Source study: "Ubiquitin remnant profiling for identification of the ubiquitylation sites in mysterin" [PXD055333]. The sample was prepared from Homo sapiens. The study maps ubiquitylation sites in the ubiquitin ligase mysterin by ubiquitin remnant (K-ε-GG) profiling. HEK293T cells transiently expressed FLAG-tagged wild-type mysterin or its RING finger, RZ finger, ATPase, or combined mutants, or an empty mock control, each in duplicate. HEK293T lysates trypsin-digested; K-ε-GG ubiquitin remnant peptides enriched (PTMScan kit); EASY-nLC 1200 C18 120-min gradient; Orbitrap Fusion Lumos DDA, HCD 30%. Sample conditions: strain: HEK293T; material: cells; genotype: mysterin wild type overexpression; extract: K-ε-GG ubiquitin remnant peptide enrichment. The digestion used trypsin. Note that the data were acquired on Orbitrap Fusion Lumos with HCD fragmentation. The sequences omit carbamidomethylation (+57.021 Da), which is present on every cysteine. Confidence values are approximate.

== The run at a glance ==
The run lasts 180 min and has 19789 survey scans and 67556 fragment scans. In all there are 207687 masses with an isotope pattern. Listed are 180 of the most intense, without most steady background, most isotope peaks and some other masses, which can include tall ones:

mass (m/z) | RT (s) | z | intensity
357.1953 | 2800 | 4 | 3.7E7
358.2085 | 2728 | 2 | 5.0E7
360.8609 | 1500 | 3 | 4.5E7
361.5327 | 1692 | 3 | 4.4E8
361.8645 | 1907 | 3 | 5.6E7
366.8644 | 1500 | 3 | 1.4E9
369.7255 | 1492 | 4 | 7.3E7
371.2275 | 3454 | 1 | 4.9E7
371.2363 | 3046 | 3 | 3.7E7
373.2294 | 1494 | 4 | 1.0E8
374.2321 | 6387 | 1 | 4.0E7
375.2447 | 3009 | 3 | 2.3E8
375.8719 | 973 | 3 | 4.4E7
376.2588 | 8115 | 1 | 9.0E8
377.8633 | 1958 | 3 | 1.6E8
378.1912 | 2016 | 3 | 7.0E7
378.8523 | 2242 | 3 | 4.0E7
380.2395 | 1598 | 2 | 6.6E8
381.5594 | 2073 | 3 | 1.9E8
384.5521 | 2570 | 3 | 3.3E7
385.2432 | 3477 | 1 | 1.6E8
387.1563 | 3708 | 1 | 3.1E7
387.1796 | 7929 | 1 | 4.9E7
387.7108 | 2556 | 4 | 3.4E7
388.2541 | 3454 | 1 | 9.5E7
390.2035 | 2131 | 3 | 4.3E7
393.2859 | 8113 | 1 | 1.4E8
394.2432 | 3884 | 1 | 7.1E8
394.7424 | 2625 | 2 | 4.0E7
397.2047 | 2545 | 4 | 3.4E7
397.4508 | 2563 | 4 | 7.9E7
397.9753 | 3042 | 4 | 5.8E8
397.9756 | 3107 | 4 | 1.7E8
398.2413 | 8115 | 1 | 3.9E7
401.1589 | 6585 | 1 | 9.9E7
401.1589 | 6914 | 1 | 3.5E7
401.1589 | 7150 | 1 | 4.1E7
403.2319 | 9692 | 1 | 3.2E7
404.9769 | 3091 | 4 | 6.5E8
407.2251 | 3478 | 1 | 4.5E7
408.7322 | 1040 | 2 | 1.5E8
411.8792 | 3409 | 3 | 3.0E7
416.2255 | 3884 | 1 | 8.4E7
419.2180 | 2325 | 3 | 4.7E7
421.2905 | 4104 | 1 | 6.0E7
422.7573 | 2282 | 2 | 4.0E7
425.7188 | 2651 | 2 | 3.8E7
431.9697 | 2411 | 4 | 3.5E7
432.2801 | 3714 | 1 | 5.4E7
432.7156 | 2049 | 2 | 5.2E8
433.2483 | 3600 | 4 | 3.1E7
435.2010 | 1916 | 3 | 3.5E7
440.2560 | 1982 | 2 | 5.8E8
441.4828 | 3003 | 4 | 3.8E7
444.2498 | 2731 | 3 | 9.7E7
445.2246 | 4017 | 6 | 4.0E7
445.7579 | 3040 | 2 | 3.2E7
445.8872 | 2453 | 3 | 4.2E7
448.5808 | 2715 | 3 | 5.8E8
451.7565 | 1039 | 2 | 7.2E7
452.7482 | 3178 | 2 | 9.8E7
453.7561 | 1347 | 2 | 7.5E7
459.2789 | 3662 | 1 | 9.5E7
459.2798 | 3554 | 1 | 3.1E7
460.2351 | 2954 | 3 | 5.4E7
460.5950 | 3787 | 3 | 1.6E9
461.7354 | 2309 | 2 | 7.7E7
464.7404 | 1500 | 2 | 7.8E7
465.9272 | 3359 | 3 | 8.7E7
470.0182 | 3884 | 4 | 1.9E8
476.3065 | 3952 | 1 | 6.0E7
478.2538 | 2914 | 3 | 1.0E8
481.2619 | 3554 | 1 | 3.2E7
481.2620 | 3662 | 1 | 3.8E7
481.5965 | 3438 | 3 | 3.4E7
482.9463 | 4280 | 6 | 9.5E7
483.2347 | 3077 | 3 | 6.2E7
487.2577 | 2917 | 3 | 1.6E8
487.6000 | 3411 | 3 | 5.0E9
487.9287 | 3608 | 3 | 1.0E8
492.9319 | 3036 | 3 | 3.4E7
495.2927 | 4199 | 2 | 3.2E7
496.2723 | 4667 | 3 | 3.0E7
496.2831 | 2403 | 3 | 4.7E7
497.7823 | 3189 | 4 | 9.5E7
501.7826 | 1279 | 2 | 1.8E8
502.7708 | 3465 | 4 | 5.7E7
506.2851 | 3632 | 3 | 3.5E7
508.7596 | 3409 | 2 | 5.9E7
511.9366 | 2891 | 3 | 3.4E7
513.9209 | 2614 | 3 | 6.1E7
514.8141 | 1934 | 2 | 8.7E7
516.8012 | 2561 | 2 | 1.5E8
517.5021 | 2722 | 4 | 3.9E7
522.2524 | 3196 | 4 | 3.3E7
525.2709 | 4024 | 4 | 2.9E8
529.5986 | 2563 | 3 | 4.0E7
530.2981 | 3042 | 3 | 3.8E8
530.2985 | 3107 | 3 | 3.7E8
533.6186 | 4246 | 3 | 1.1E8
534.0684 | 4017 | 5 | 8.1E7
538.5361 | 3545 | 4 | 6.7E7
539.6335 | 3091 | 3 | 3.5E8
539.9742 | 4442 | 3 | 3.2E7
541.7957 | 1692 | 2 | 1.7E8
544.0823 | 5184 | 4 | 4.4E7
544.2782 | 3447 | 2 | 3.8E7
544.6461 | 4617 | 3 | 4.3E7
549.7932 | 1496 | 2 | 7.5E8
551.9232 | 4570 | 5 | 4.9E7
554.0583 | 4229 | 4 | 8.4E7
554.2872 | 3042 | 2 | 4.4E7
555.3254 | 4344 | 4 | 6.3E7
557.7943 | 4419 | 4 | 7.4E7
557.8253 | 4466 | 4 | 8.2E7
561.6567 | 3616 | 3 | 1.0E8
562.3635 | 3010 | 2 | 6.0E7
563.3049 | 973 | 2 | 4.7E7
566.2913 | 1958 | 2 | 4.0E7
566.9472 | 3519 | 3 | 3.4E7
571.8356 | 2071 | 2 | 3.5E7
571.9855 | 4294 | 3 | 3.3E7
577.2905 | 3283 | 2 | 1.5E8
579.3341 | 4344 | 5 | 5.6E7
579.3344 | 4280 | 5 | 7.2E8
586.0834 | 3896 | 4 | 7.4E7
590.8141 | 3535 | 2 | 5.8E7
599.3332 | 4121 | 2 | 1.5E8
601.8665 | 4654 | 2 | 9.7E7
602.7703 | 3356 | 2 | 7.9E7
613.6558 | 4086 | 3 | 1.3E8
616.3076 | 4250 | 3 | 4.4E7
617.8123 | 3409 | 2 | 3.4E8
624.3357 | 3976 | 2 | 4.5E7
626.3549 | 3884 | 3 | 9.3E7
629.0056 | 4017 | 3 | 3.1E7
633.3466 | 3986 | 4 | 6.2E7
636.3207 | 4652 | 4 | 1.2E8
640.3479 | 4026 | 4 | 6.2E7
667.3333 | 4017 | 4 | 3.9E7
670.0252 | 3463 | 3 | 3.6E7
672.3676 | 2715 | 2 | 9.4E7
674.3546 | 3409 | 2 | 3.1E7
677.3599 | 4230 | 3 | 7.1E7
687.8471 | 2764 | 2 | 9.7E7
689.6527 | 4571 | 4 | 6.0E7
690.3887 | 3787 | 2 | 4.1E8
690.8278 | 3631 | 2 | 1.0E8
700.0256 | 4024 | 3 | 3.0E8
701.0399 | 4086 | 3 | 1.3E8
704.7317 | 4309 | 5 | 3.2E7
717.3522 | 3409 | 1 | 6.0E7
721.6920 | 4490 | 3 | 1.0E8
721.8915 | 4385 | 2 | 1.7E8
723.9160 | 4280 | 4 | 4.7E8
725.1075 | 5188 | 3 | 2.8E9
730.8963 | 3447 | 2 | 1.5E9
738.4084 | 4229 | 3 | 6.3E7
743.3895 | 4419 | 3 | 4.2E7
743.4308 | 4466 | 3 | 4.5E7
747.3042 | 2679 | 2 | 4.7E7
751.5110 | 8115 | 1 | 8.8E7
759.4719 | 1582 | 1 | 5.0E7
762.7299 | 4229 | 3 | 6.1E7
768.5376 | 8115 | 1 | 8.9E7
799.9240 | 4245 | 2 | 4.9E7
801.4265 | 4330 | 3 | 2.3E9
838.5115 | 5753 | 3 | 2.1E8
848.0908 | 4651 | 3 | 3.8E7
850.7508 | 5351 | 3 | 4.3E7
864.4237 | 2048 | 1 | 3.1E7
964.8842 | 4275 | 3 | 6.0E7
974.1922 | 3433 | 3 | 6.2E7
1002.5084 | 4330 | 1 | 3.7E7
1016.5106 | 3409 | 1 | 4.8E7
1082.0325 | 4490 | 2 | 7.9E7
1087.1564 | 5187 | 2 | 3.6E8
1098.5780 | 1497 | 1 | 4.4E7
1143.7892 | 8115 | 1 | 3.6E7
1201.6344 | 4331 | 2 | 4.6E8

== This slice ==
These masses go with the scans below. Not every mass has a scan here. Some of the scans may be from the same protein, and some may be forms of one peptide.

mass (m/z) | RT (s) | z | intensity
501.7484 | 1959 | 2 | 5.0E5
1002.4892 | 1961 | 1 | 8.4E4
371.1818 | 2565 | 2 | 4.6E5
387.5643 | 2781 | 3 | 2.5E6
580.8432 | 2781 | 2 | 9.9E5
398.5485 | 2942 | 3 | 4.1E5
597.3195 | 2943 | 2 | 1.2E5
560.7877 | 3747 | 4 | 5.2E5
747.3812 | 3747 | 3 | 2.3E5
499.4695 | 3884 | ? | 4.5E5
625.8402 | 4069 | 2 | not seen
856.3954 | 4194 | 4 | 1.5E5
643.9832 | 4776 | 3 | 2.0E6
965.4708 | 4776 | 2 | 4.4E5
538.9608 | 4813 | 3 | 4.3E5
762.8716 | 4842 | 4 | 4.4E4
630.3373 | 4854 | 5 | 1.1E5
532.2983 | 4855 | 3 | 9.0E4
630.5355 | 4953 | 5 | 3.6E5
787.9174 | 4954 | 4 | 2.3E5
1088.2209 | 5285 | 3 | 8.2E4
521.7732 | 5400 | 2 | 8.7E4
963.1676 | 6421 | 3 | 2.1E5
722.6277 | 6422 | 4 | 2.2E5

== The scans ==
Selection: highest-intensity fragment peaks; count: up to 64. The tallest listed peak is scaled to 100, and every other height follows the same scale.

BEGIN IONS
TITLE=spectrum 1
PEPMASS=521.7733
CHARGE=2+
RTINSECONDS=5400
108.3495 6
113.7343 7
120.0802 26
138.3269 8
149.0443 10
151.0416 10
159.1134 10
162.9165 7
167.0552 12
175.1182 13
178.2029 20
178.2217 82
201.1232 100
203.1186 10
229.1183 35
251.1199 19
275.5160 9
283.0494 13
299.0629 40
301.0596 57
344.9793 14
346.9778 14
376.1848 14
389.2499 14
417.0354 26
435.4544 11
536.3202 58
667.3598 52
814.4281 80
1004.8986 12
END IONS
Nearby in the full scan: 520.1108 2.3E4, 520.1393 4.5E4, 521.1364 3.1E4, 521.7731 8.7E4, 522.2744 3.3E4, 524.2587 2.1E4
Fragment assignments: 120.0802: immonium F | 175.1182: y_1 | 201.1232: a_2 | 229.1183: b_2 | 376.1848: b_3 | 389.2499: y_3 | 536.3202: y_4 | 667.3598: y_5 | 814.4281: y_6
Peptide: DIFMFITR
How sure: 99%
Source protein: Sister chromatid cohesion protein PDS5 homolog B (PDS5B, Q9NTI5)

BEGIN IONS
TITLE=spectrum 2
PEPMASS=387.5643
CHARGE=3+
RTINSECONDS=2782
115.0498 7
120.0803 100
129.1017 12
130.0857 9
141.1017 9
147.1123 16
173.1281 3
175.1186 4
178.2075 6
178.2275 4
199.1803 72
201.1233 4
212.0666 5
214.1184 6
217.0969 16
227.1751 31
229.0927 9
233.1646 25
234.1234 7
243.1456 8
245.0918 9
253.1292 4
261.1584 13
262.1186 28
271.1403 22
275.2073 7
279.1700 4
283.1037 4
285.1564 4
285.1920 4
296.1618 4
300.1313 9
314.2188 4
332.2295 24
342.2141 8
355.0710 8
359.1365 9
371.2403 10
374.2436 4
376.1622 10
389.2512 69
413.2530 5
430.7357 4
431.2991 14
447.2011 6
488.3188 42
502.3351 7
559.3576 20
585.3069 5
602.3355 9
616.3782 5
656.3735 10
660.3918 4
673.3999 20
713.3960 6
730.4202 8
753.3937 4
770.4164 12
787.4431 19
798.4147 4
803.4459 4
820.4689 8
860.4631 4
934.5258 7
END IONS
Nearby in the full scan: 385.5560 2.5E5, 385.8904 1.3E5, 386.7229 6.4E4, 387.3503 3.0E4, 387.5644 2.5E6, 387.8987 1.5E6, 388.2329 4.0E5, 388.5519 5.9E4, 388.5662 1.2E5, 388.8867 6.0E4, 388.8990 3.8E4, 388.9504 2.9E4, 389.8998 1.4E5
Fragment assignments: 120.0803: immonium F | 129.1017: y_1-H2O | 130.0857: y_1-NH3 | 147.1123: y_1 | 199.1803: a_2 | 227.1751: b_2 | 229.0927: int(NN) | 233.1646: int(LF-CO) | 234.1234: int(FN-CO) | 261.1584: int(LF) | 262.1186: int(FN) | 285.1564: int(NAV) | 300.1313: int(NNA) | 314.2188: int(VK(+114.04)-CO) | 342.2141: int(VK(+114.04)) | 371.2403: y_2-H2O | 374.2436: b_3 | 376.1622: int(FNN) | 389.2512: y_2 | 413.2530: int(AVK(+114.04)) | 447.2011: int(FNNA) | 488.3188: y_3 | 559.3576: y_4 | 585.3069: b_5-NH3 | 602.3355: b_5 | 656.3735: y_5-NH3 | 673.3999: y_5 | 770.4164: y_6-NH3 | 787.4431: y_6
Peptide: ILFNNAVK(+114.04)K
How sure: 99%
Source protein: Asparagine synthetase [glutamine-hydrolyzing] (ASNS, P08243)

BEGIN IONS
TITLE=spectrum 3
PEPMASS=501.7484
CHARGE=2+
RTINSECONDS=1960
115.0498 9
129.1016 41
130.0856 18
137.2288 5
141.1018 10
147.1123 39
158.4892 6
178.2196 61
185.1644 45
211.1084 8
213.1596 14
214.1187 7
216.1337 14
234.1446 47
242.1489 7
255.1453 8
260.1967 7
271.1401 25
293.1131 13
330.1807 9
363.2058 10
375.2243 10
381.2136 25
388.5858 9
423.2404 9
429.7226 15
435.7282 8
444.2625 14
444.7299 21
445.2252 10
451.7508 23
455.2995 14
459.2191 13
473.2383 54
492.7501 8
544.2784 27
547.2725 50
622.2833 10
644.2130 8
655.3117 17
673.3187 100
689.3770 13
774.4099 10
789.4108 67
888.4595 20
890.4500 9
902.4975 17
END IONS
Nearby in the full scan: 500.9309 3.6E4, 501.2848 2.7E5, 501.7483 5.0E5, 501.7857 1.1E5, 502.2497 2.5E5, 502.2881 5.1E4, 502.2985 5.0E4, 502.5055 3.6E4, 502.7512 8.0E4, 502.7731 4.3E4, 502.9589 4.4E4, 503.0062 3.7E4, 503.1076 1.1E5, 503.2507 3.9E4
Fragment assignments: 129.1016: y_1-H2O | 130.0856: y_1-NH3 | 147.1123: y_1 | 216.1337: y_2-H2O | 234.1446: y_2 | 330.1807: b_2 | 363.2058: y_3-H2O | 381.2136: y_3 | 459.2191: b_3 | 544.2784: y_4 | 622.2833: b_4 | 655.3117: y_5-H2O | 673.3187: y_5
Peptide: SK(+114.04)EYFSK
How sure: 99%
Source protein: Peroxiredoxin-1 (PRDX1, Q06830) (or a close relative)

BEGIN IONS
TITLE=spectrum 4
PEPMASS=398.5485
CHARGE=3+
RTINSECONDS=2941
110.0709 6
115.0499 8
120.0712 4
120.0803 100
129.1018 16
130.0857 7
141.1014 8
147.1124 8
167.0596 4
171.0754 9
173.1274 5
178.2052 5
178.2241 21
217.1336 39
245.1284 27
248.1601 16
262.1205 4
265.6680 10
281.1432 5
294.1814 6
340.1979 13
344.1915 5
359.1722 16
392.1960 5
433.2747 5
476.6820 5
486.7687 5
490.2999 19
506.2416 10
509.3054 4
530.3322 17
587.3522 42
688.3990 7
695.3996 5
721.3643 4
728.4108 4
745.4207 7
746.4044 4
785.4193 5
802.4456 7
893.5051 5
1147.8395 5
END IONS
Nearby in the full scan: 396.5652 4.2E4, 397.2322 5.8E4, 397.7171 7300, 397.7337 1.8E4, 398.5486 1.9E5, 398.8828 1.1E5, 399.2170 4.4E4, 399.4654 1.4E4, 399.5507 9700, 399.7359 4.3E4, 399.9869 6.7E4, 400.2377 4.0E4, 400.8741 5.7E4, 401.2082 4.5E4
Fragment assignments: 120.0803: immonium F | 129.1018: y_1-H2O | 130.0857: y_1-NH3 | 147.1124: y_1 | 217.1336: a_2 | 245.1284: b_2 | 248.1601: y_2 | 262.1205: int(FN) | 294.1814: y_4²⁺ | 340.1979: int(PK(+114.04)) | 344.1915: int(K(+114.04)T) | 359.1722: int(PFN) | 392.1960: b_3 | 490.2999: y_3 | 506.2416: b_4 | 587.3522: y_4 | 688.3990: y_5 | 785.4193: y_6-NH3 | 802.4456: y_6
Peptide: FPFNTPK(+114.04)TK
How sure: 99%
Source protein: Asparagine synthetase [glutamine-hydrolyzing] (ASNS, P08243)

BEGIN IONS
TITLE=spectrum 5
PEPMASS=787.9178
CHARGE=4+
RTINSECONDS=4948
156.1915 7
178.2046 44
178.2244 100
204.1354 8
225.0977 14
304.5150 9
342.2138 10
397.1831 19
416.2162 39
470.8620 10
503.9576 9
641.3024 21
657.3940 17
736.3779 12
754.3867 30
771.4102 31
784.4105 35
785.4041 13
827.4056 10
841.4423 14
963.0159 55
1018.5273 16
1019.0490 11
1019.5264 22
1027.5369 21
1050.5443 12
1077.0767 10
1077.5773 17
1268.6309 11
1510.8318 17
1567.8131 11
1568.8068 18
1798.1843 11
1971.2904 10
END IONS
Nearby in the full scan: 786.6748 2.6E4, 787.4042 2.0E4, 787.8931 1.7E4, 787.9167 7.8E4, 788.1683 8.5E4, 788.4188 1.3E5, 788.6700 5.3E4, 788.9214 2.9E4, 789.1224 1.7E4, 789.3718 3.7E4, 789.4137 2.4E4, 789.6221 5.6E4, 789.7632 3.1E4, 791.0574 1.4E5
Fragment assignments: 204.1354: y_2 | 225.0977: b_2 | 397.1831: b_4 | 416.2162: y_4 | 641.3024: b_6 | 736.3779: b_7-H2O | 754.3867: b_7 | 841.4423: y_14²⁺
Peptide: HSATPFLKVEPFLPGHYEVLDLK(+114.04)PN(+0.98)GK
How sure: 85%
Source protein: Asparagine synthetase [glutamine-hydrolyzing] (ASNS, P08243)

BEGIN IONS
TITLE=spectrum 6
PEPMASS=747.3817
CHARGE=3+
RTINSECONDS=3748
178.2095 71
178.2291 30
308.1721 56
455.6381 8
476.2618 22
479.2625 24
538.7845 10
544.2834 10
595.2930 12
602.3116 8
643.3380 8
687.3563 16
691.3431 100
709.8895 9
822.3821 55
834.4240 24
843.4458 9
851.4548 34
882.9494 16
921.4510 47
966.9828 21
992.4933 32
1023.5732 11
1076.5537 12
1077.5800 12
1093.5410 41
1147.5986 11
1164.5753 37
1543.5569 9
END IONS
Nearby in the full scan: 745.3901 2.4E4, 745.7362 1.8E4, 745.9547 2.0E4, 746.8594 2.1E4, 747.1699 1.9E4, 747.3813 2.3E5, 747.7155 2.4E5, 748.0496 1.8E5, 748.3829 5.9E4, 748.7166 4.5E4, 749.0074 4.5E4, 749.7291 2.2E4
Fragment assignments: 308.1721: b_3 | 476.2618: b_5 | 479.2625: y_4 | 538.7845: b_9²⁺ | 687.3563: b_7 | 691.3431: y_6 | 709.8895: b_13²⁺ | 822.3821: y_7 | 834.4240: b_8 | 882.9494: y_15²⁺ | 921.4510: y_8 | 966.9828: y_17²⁺ | 992.4933: y_9 | 1076.5537: b_9 | 1093.5410: y_10 | 1147.5986: b_10 | 1164.5753: y_11
Peptide: IGHPAPNFK(+114.04)ATAVMPDGQFK
How sure: 99%
Source protein: Peroxiredoxin-1 (PRDX1, Q06830)

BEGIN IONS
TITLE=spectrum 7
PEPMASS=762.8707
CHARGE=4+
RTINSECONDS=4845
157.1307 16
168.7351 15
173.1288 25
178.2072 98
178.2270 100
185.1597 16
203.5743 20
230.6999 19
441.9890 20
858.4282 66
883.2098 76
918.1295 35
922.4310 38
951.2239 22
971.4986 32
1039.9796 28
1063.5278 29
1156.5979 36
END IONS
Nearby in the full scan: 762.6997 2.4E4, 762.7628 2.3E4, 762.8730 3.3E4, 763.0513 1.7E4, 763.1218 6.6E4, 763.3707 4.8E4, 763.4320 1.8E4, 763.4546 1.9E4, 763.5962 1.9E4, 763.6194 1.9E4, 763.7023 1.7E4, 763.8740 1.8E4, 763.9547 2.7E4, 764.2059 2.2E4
Fragment assignments: 858.4282: b_7 | 922.4310: y_16²⁺ | 971.4986: b_8 | 1156.5979: y_9
Peptide: K(+114.04)NTDSVVIFSGEGSDELTQGYIYFHK
How sure: 60%
Source protein: Asparagine synthetase [glutamine-hydrolyzing] (ASNS, P08243), if the peptide is right

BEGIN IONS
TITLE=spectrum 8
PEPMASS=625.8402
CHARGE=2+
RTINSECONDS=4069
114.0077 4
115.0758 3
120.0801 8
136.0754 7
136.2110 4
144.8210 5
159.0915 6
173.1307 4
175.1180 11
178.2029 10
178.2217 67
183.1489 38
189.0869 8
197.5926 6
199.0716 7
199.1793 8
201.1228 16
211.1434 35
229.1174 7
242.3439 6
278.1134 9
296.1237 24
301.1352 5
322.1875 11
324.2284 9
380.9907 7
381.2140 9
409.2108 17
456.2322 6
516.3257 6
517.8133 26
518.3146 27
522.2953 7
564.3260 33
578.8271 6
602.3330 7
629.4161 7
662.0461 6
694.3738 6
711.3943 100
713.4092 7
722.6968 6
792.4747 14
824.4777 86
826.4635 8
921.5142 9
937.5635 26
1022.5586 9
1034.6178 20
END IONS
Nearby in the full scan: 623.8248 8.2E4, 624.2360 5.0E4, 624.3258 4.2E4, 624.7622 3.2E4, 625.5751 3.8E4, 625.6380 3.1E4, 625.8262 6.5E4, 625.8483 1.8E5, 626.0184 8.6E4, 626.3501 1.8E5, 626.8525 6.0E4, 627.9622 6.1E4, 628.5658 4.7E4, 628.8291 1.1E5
Fragment assignments: 136.0754: immonium Y | 175.1180: y_1 | 201.1228: a_2 | 229.1174: b_2 | 516.3257: y_3 | 629.4161: y_4 | 792.4747: y_5 | 921.5142: y_6 | 1022.5586: y_7
Peptide: DLTEYLK(+114.04)VR
How sure: 90%
Source protein: Sister chromatid cohesion protein PDS5 homolog B (PDS5B, Q9NTI5) (or a close relative)

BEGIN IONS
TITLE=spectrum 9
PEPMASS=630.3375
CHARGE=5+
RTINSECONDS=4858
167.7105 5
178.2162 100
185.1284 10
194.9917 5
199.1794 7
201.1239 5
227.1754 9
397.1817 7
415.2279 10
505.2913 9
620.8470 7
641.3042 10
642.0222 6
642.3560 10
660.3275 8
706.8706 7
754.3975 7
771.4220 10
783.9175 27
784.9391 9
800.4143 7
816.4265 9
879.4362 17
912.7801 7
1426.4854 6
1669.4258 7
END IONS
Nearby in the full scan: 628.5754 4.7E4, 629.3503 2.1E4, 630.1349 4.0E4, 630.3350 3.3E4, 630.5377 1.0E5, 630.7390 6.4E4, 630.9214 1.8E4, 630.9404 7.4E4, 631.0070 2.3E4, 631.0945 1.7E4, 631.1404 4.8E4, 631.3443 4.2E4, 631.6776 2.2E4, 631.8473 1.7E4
Compared with scan 5, the neutral mass is about 0.99 Da lighter. Recurring here: scan 5's b_4, b_6 and b_7. Shifted by that mass: that scan's y_4 to 415.2279.
Fragment assignments: 397.1817: b_4 | 415.2279: y_4 | 641.3042: b_6 | 642.0222: y_17³⁺ | 642.3560: y_17³⁺ 13C | 706.8706: y_12²⁺ | 754.3975: b_7 | 771.4220: y_7 | 783.9175: y_14²⁺
Peptide: HSATPFLK(+114.04)VEPFLPGHYEVLDLKPNGK
How sure: 90%
Source protein: Asparagine synthetase [glutamine-hydrolyzing] (ASNS, P08243)

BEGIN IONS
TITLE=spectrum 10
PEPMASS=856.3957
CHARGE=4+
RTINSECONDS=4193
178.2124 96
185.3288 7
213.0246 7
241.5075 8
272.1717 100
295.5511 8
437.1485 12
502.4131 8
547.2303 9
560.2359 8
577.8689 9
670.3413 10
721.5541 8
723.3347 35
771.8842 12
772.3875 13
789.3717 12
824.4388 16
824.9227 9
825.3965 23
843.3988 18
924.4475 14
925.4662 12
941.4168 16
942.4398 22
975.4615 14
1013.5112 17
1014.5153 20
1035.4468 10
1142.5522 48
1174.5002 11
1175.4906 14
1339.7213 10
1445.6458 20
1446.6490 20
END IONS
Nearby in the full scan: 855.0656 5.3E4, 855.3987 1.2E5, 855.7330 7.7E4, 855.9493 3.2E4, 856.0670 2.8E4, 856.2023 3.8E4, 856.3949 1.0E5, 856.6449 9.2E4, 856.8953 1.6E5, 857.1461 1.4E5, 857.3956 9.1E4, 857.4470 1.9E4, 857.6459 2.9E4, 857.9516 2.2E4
Fragment assignments: 272.1717: y_2 | 437.1485: int(CFE) | 547.2303: y_4 | 670.3413: b_12-NH3²⁺ | 723.3347: y_11²⁺ | 789.3717: y_5 | 825.3965: b_7-H2O | 843.3988: b_7 | 924.4475: b_8-H2O | 941.4168: y_14²⁺ | 1013.5112: b_9 | 1014.5153: b_9 13C | 1142.5522: b_10 | 1445.6458: y_11 | 1446.6490: y_11 13C
Peptide: AYHEQLTVAEITNACFEPANQM(+15.99)VK(+114.04)CDPR
How sure: 90%
Source protein: Tubulin alpha-1C chain (TUBA1C, Q9BQE3)

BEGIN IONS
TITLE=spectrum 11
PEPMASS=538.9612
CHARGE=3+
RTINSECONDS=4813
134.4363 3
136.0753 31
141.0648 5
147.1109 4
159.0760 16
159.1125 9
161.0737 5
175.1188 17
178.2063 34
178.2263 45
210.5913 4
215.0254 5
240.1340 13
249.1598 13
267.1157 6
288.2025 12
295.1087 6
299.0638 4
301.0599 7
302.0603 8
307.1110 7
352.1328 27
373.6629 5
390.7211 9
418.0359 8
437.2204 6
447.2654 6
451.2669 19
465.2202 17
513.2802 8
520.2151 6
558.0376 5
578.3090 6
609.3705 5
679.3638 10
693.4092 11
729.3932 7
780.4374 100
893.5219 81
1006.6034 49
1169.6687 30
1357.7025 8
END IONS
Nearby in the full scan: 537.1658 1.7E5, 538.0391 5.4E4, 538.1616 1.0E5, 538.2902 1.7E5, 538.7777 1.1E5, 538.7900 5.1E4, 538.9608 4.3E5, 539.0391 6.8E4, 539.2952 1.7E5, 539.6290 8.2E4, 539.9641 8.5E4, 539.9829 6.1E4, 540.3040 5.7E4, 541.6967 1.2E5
Fragment assignments: 136.0753: immonium Y | 141.0648: b_2-H2O | 159.0760: b_2 | 175.1188: y_1 | 240.1340: b_3-H2O | 267.1157: int(MY-CO) | 288.2025: y_2 | 295.1087: int(MY) | 352.1328: int(GMY) | 390.7211: y_5²⁺ | 447.2654: y_6²⁺ | 451.2669: y_3 | 679.3638: y_10²⁺ | 693.4092: y_4 | 780.4374: y_5 | 893.5219: y_6 | 1006.6034: y_7 | 1169.6687: y_8
Peptide: ASVGMYLISK(+114.04)YIR
How sure: 99%
Source protein: Asparagine synthetase [glutamine-hydrolyzing] (ASNS, P08243)

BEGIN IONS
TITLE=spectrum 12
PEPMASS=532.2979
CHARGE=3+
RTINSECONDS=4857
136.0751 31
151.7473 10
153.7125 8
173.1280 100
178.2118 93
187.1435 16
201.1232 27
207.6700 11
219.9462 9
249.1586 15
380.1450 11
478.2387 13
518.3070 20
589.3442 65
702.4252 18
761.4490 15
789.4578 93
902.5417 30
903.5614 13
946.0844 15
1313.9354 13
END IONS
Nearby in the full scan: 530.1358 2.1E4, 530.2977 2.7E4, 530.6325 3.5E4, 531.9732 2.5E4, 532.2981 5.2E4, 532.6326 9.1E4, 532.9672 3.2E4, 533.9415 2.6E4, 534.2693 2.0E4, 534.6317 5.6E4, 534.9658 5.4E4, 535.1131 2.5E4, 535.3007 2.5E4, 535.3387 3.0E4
Fragment assignments: 136.0751: immonium Y | 173.1280: a_2 | 201.1232: b_2 | 380.1450: int(TDY) | 518.3070: y_3 | 589.3442: y_4 | 702.4252: y_5 | 789.4578: y_6 | 902.5417: y_7
Peptide: SLLTDYISLAK(+114.04)TR
How sure: 99%
Source protein: Fanconi anemia group A protein (FANCA, O15360)

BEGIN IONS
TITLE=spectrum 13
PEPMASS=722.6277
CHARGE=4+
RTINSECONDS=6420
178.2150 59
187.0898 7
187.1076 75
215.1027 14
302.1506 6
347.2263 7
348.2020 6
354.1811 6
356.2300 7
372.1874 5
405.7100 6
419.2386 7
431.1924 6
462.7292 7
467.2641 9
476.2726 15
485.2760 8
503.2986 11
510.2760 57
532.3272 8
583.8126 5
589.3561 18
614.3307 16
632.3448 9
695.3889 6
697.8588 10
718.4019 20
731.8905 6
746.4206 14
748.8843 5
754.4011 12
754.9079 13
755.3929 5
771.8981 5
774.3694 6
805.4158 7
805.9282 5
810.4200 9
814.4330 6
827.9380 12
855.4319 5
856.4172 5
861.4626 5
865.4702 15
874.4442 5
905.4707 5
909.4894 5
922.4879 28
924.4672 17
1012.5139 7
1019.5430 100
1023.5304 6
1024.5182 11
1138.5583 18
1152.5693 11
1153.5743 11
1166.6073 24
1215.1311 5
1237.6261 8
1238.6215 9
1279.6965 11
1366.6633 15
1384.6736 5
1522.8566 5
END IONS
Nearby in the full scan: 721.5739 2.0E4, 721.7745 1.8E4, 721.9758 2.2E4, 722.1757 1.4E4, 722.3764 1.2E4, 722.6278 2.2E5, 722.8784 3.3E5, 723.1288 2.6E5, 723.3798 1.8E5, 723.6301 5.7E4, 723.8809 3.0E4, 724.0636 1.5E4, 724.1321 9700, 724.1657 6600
Fragment assignments: 187.1076: a_2 | 215.1027: b_2 | 302.1506: int(FPG) | 347.2263: y_3 | 348.2020: int(PLH) | 354.1811: int(EK(+114.04)-H2O) | 356.2300: int(K(+114.04)L) | 372.1874: int(EK(+114.04)) | 419.2386: int(PLHA) | 431.1924: int(PGFE) | 467.2641: int(EK(+114.04)L-H2O) | 476.2726: y_4 | 485.2760: int(EK(+114.04)L) | 503.2986: int(K(+114.04)LF) | 510.2760: y_9²⁺ | 532.3272: int(PLHAL) | 583.8126: y_10²⁺ | 589.3561: y_5 | 632.3448: int(EK(+114.04)LF) | 695.3889: int(PLHALY) | 718.4019: y_6 | 746.4206: b_7 | 861.4626: b_14²⁺ | 865.4702: y_7 | 905.4707: y_8-NH3 | 909.4894: b_8 | 922.4879: y_8 | 1019.5430: y_9 | 1024.5182: b_9 | 1138.5583: b_10 | 1166.6073: y_10 | 1237.6261: b_11 | 1238.6215: b_11 13C | 1279.6965: y_11 | 1366.6633: b_12
Peptide: DVPLHALYDNVEK(+114.04)LFPGFEIETVK
How sure: 99%
Source protein: Asparagine synthetase [glutamine-hydrolyzing] (ASNS, P08243)

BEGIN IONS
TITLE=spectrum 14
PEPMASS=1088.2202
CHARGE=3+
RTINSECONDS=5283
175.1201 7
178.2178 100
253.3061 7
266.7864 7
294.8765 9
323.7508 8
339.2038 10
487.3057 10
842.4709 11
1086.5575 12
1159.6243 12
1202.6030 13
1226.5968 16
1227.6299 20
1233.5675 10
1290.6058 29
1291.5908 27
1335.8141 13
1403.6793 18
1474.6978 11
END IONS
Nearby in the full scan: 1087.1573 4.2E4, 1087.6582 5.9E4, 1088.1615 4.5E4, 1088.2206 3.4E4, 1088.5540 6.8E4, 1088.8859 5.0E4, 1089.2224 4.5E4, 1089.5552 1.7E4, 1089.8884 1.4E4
Fragment assignments: 175.1201: y_1 | 339.2038: int(PLQ) | 842.4709: y_8 | 1086.5575: y_10 | 1202.6030: b_9 | 1226.5968: y_12-CH4SO | 1233.5675: y_11 | 1290.6058: y_12 | 1403.6793: y_13 | 1474.6978: y_14
Peptide: QLK(+114.04)EAQVQYPLQTFAIGM(+15.99)EDSPDLLAAR
How sure: 90%
Source protein: Asparagine synthetase [glutamine-hydrolyzing] (ASNS, P08243)

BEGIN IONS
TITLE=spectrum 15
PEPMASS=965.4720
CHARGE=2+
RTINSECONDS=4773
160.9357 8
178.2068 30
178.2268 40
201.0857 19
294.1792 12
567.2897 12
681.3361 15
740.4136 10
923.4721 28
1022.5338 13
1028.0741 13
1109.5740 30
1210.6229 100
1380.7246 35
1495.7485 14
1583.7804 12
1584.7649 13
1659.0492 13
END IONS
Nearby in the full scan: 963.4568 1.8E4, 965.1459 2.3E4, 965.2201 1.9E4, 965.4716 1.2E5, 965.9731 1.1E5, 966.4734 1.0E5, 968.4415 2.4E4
Fragment assignments: 201.0857: b_2 | 294.1792: y_2 | 567.2897: y_4 | 681.3361: y_5 | 923.4721: y_6 | 1022.5338: y_7 | 1109.5740: y_8 | 1210.6229: y_9 | 1380.7246: y_11 | 1495.7485: y_12
Peptide: EAFSDGITSVK(+114.04)NSWFK
How sure: 99%
Source protein: Asparagine synthetase [glutamine-hydrolyzing] (ASNS, P08243)

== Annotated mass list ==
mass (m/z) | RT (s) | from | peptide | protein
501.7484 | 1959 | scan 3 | SK(+114.04)EYFSK | PRDX1 (or a close relative)
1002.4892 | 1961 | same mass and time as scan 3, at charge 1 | SK(+114.04)EYFSK | PRDX1 (or a close relative)
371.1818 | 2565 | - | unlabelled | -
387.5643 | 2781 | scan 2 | ILFNNAVK(+114.04)K | ASNS
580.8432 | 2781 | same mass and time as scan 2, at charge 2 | ILFNNAVK(+114.04)K | ASNS
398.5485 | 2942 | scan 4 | FPFNTPK(+114.04)TK | ASNS
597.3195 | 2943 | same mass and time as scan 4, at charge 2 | FPFNTPK(+114.04)TK | ASNS
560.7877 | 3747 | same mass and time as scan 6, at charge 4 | IGHPAPNFK(+114.04)ATAVMPDGQFK | PRDX1
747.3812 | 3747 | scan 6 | IGHPAPNFK(+114.04)ATAVMPDGQFK | PRDX1
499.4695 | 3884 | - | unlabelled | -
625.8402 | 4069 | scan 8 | DLTEYLK(+114.04)VR | PDS5B (or a close relative)
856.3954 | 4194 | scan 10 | AYHEQLTVAEITNACFEPANQM(+15.99)VK(+114.04)CDPR | TUBA1C
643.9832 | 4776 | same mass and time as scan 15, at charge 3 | EAFSDGITSVK(+114.04)NSWFK | ASNS
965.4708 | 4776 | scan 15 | EAFSDGITSVK(+114.04)NSWFK | ASNS
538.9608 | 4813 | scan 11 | ASVGMYLISK(+114.04)YIR | ASNS
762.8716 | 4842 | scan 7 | K(+114.04)NTDSVVIFSGEGSDELTQGYIYFHK (uncertain) | ASNS, if the peptide is right
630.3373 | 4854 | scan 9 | HSATPFLK(+114.04)VEPFLPGHYEVLDLKPNGK | ASNS
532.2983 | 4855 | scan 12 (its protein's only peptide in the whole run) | SLLTDYISLAK(+114.04)TR | FANCA (rests on one peptide)
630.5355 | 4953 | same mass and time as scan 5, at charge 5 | HSATPFLKVEPFLPGHYEVLDLK(+114.04)PN(+0.98)GK | ASNS
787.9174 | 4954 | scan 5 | HSATPFLKVEPFLPGHYEVLDLK(+114.04)PN(+0.98)GK | ASNS
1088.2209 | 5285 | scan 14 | QLK(+114.04)EAQVQYPLQTFAIGM(+15.99)EDSPDLLAAR | ASNS
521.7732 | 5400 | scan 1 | DIFMFITR | PDS5B
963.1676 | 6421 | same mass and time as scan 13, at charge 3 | DVPLHALYDNVEK(+114.04)LFPGFEIETVK | ASNS
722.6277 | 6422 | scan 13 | DVPLHALYDNVEK(+114.04)LFPGFEIETVK | ASNS

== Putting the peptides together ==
- Scans 1 and 8: 2 peptides of Sister chromatid cohesion protein PDS5 homolog B (PDS5B, Q9NTI5). These scans cover residues 105-112 and 350-358 of its 1447 residues. 1 of the peptides could also come from a close relative.
- Scans 2, 4, 5, 9, 11, 13, 14 and 15: 7 peptides of Asparagine synthetase [glutamine-hydrolyzing] (ASNS, P08243). These scans cover residues 169-195, 209-232, 237-245, 273-300, 341-353, 468-483 and 505-513 of its 561 residues. Scan 7 may belong here too.
- Scans 3 and 6: 2 peptides of Peroxiredoxin-1 (PRDX1, Q06830). These scans cover residues 8-27 and 191-197 of its 199 residues. 1 of the peptides could also come from a close relative.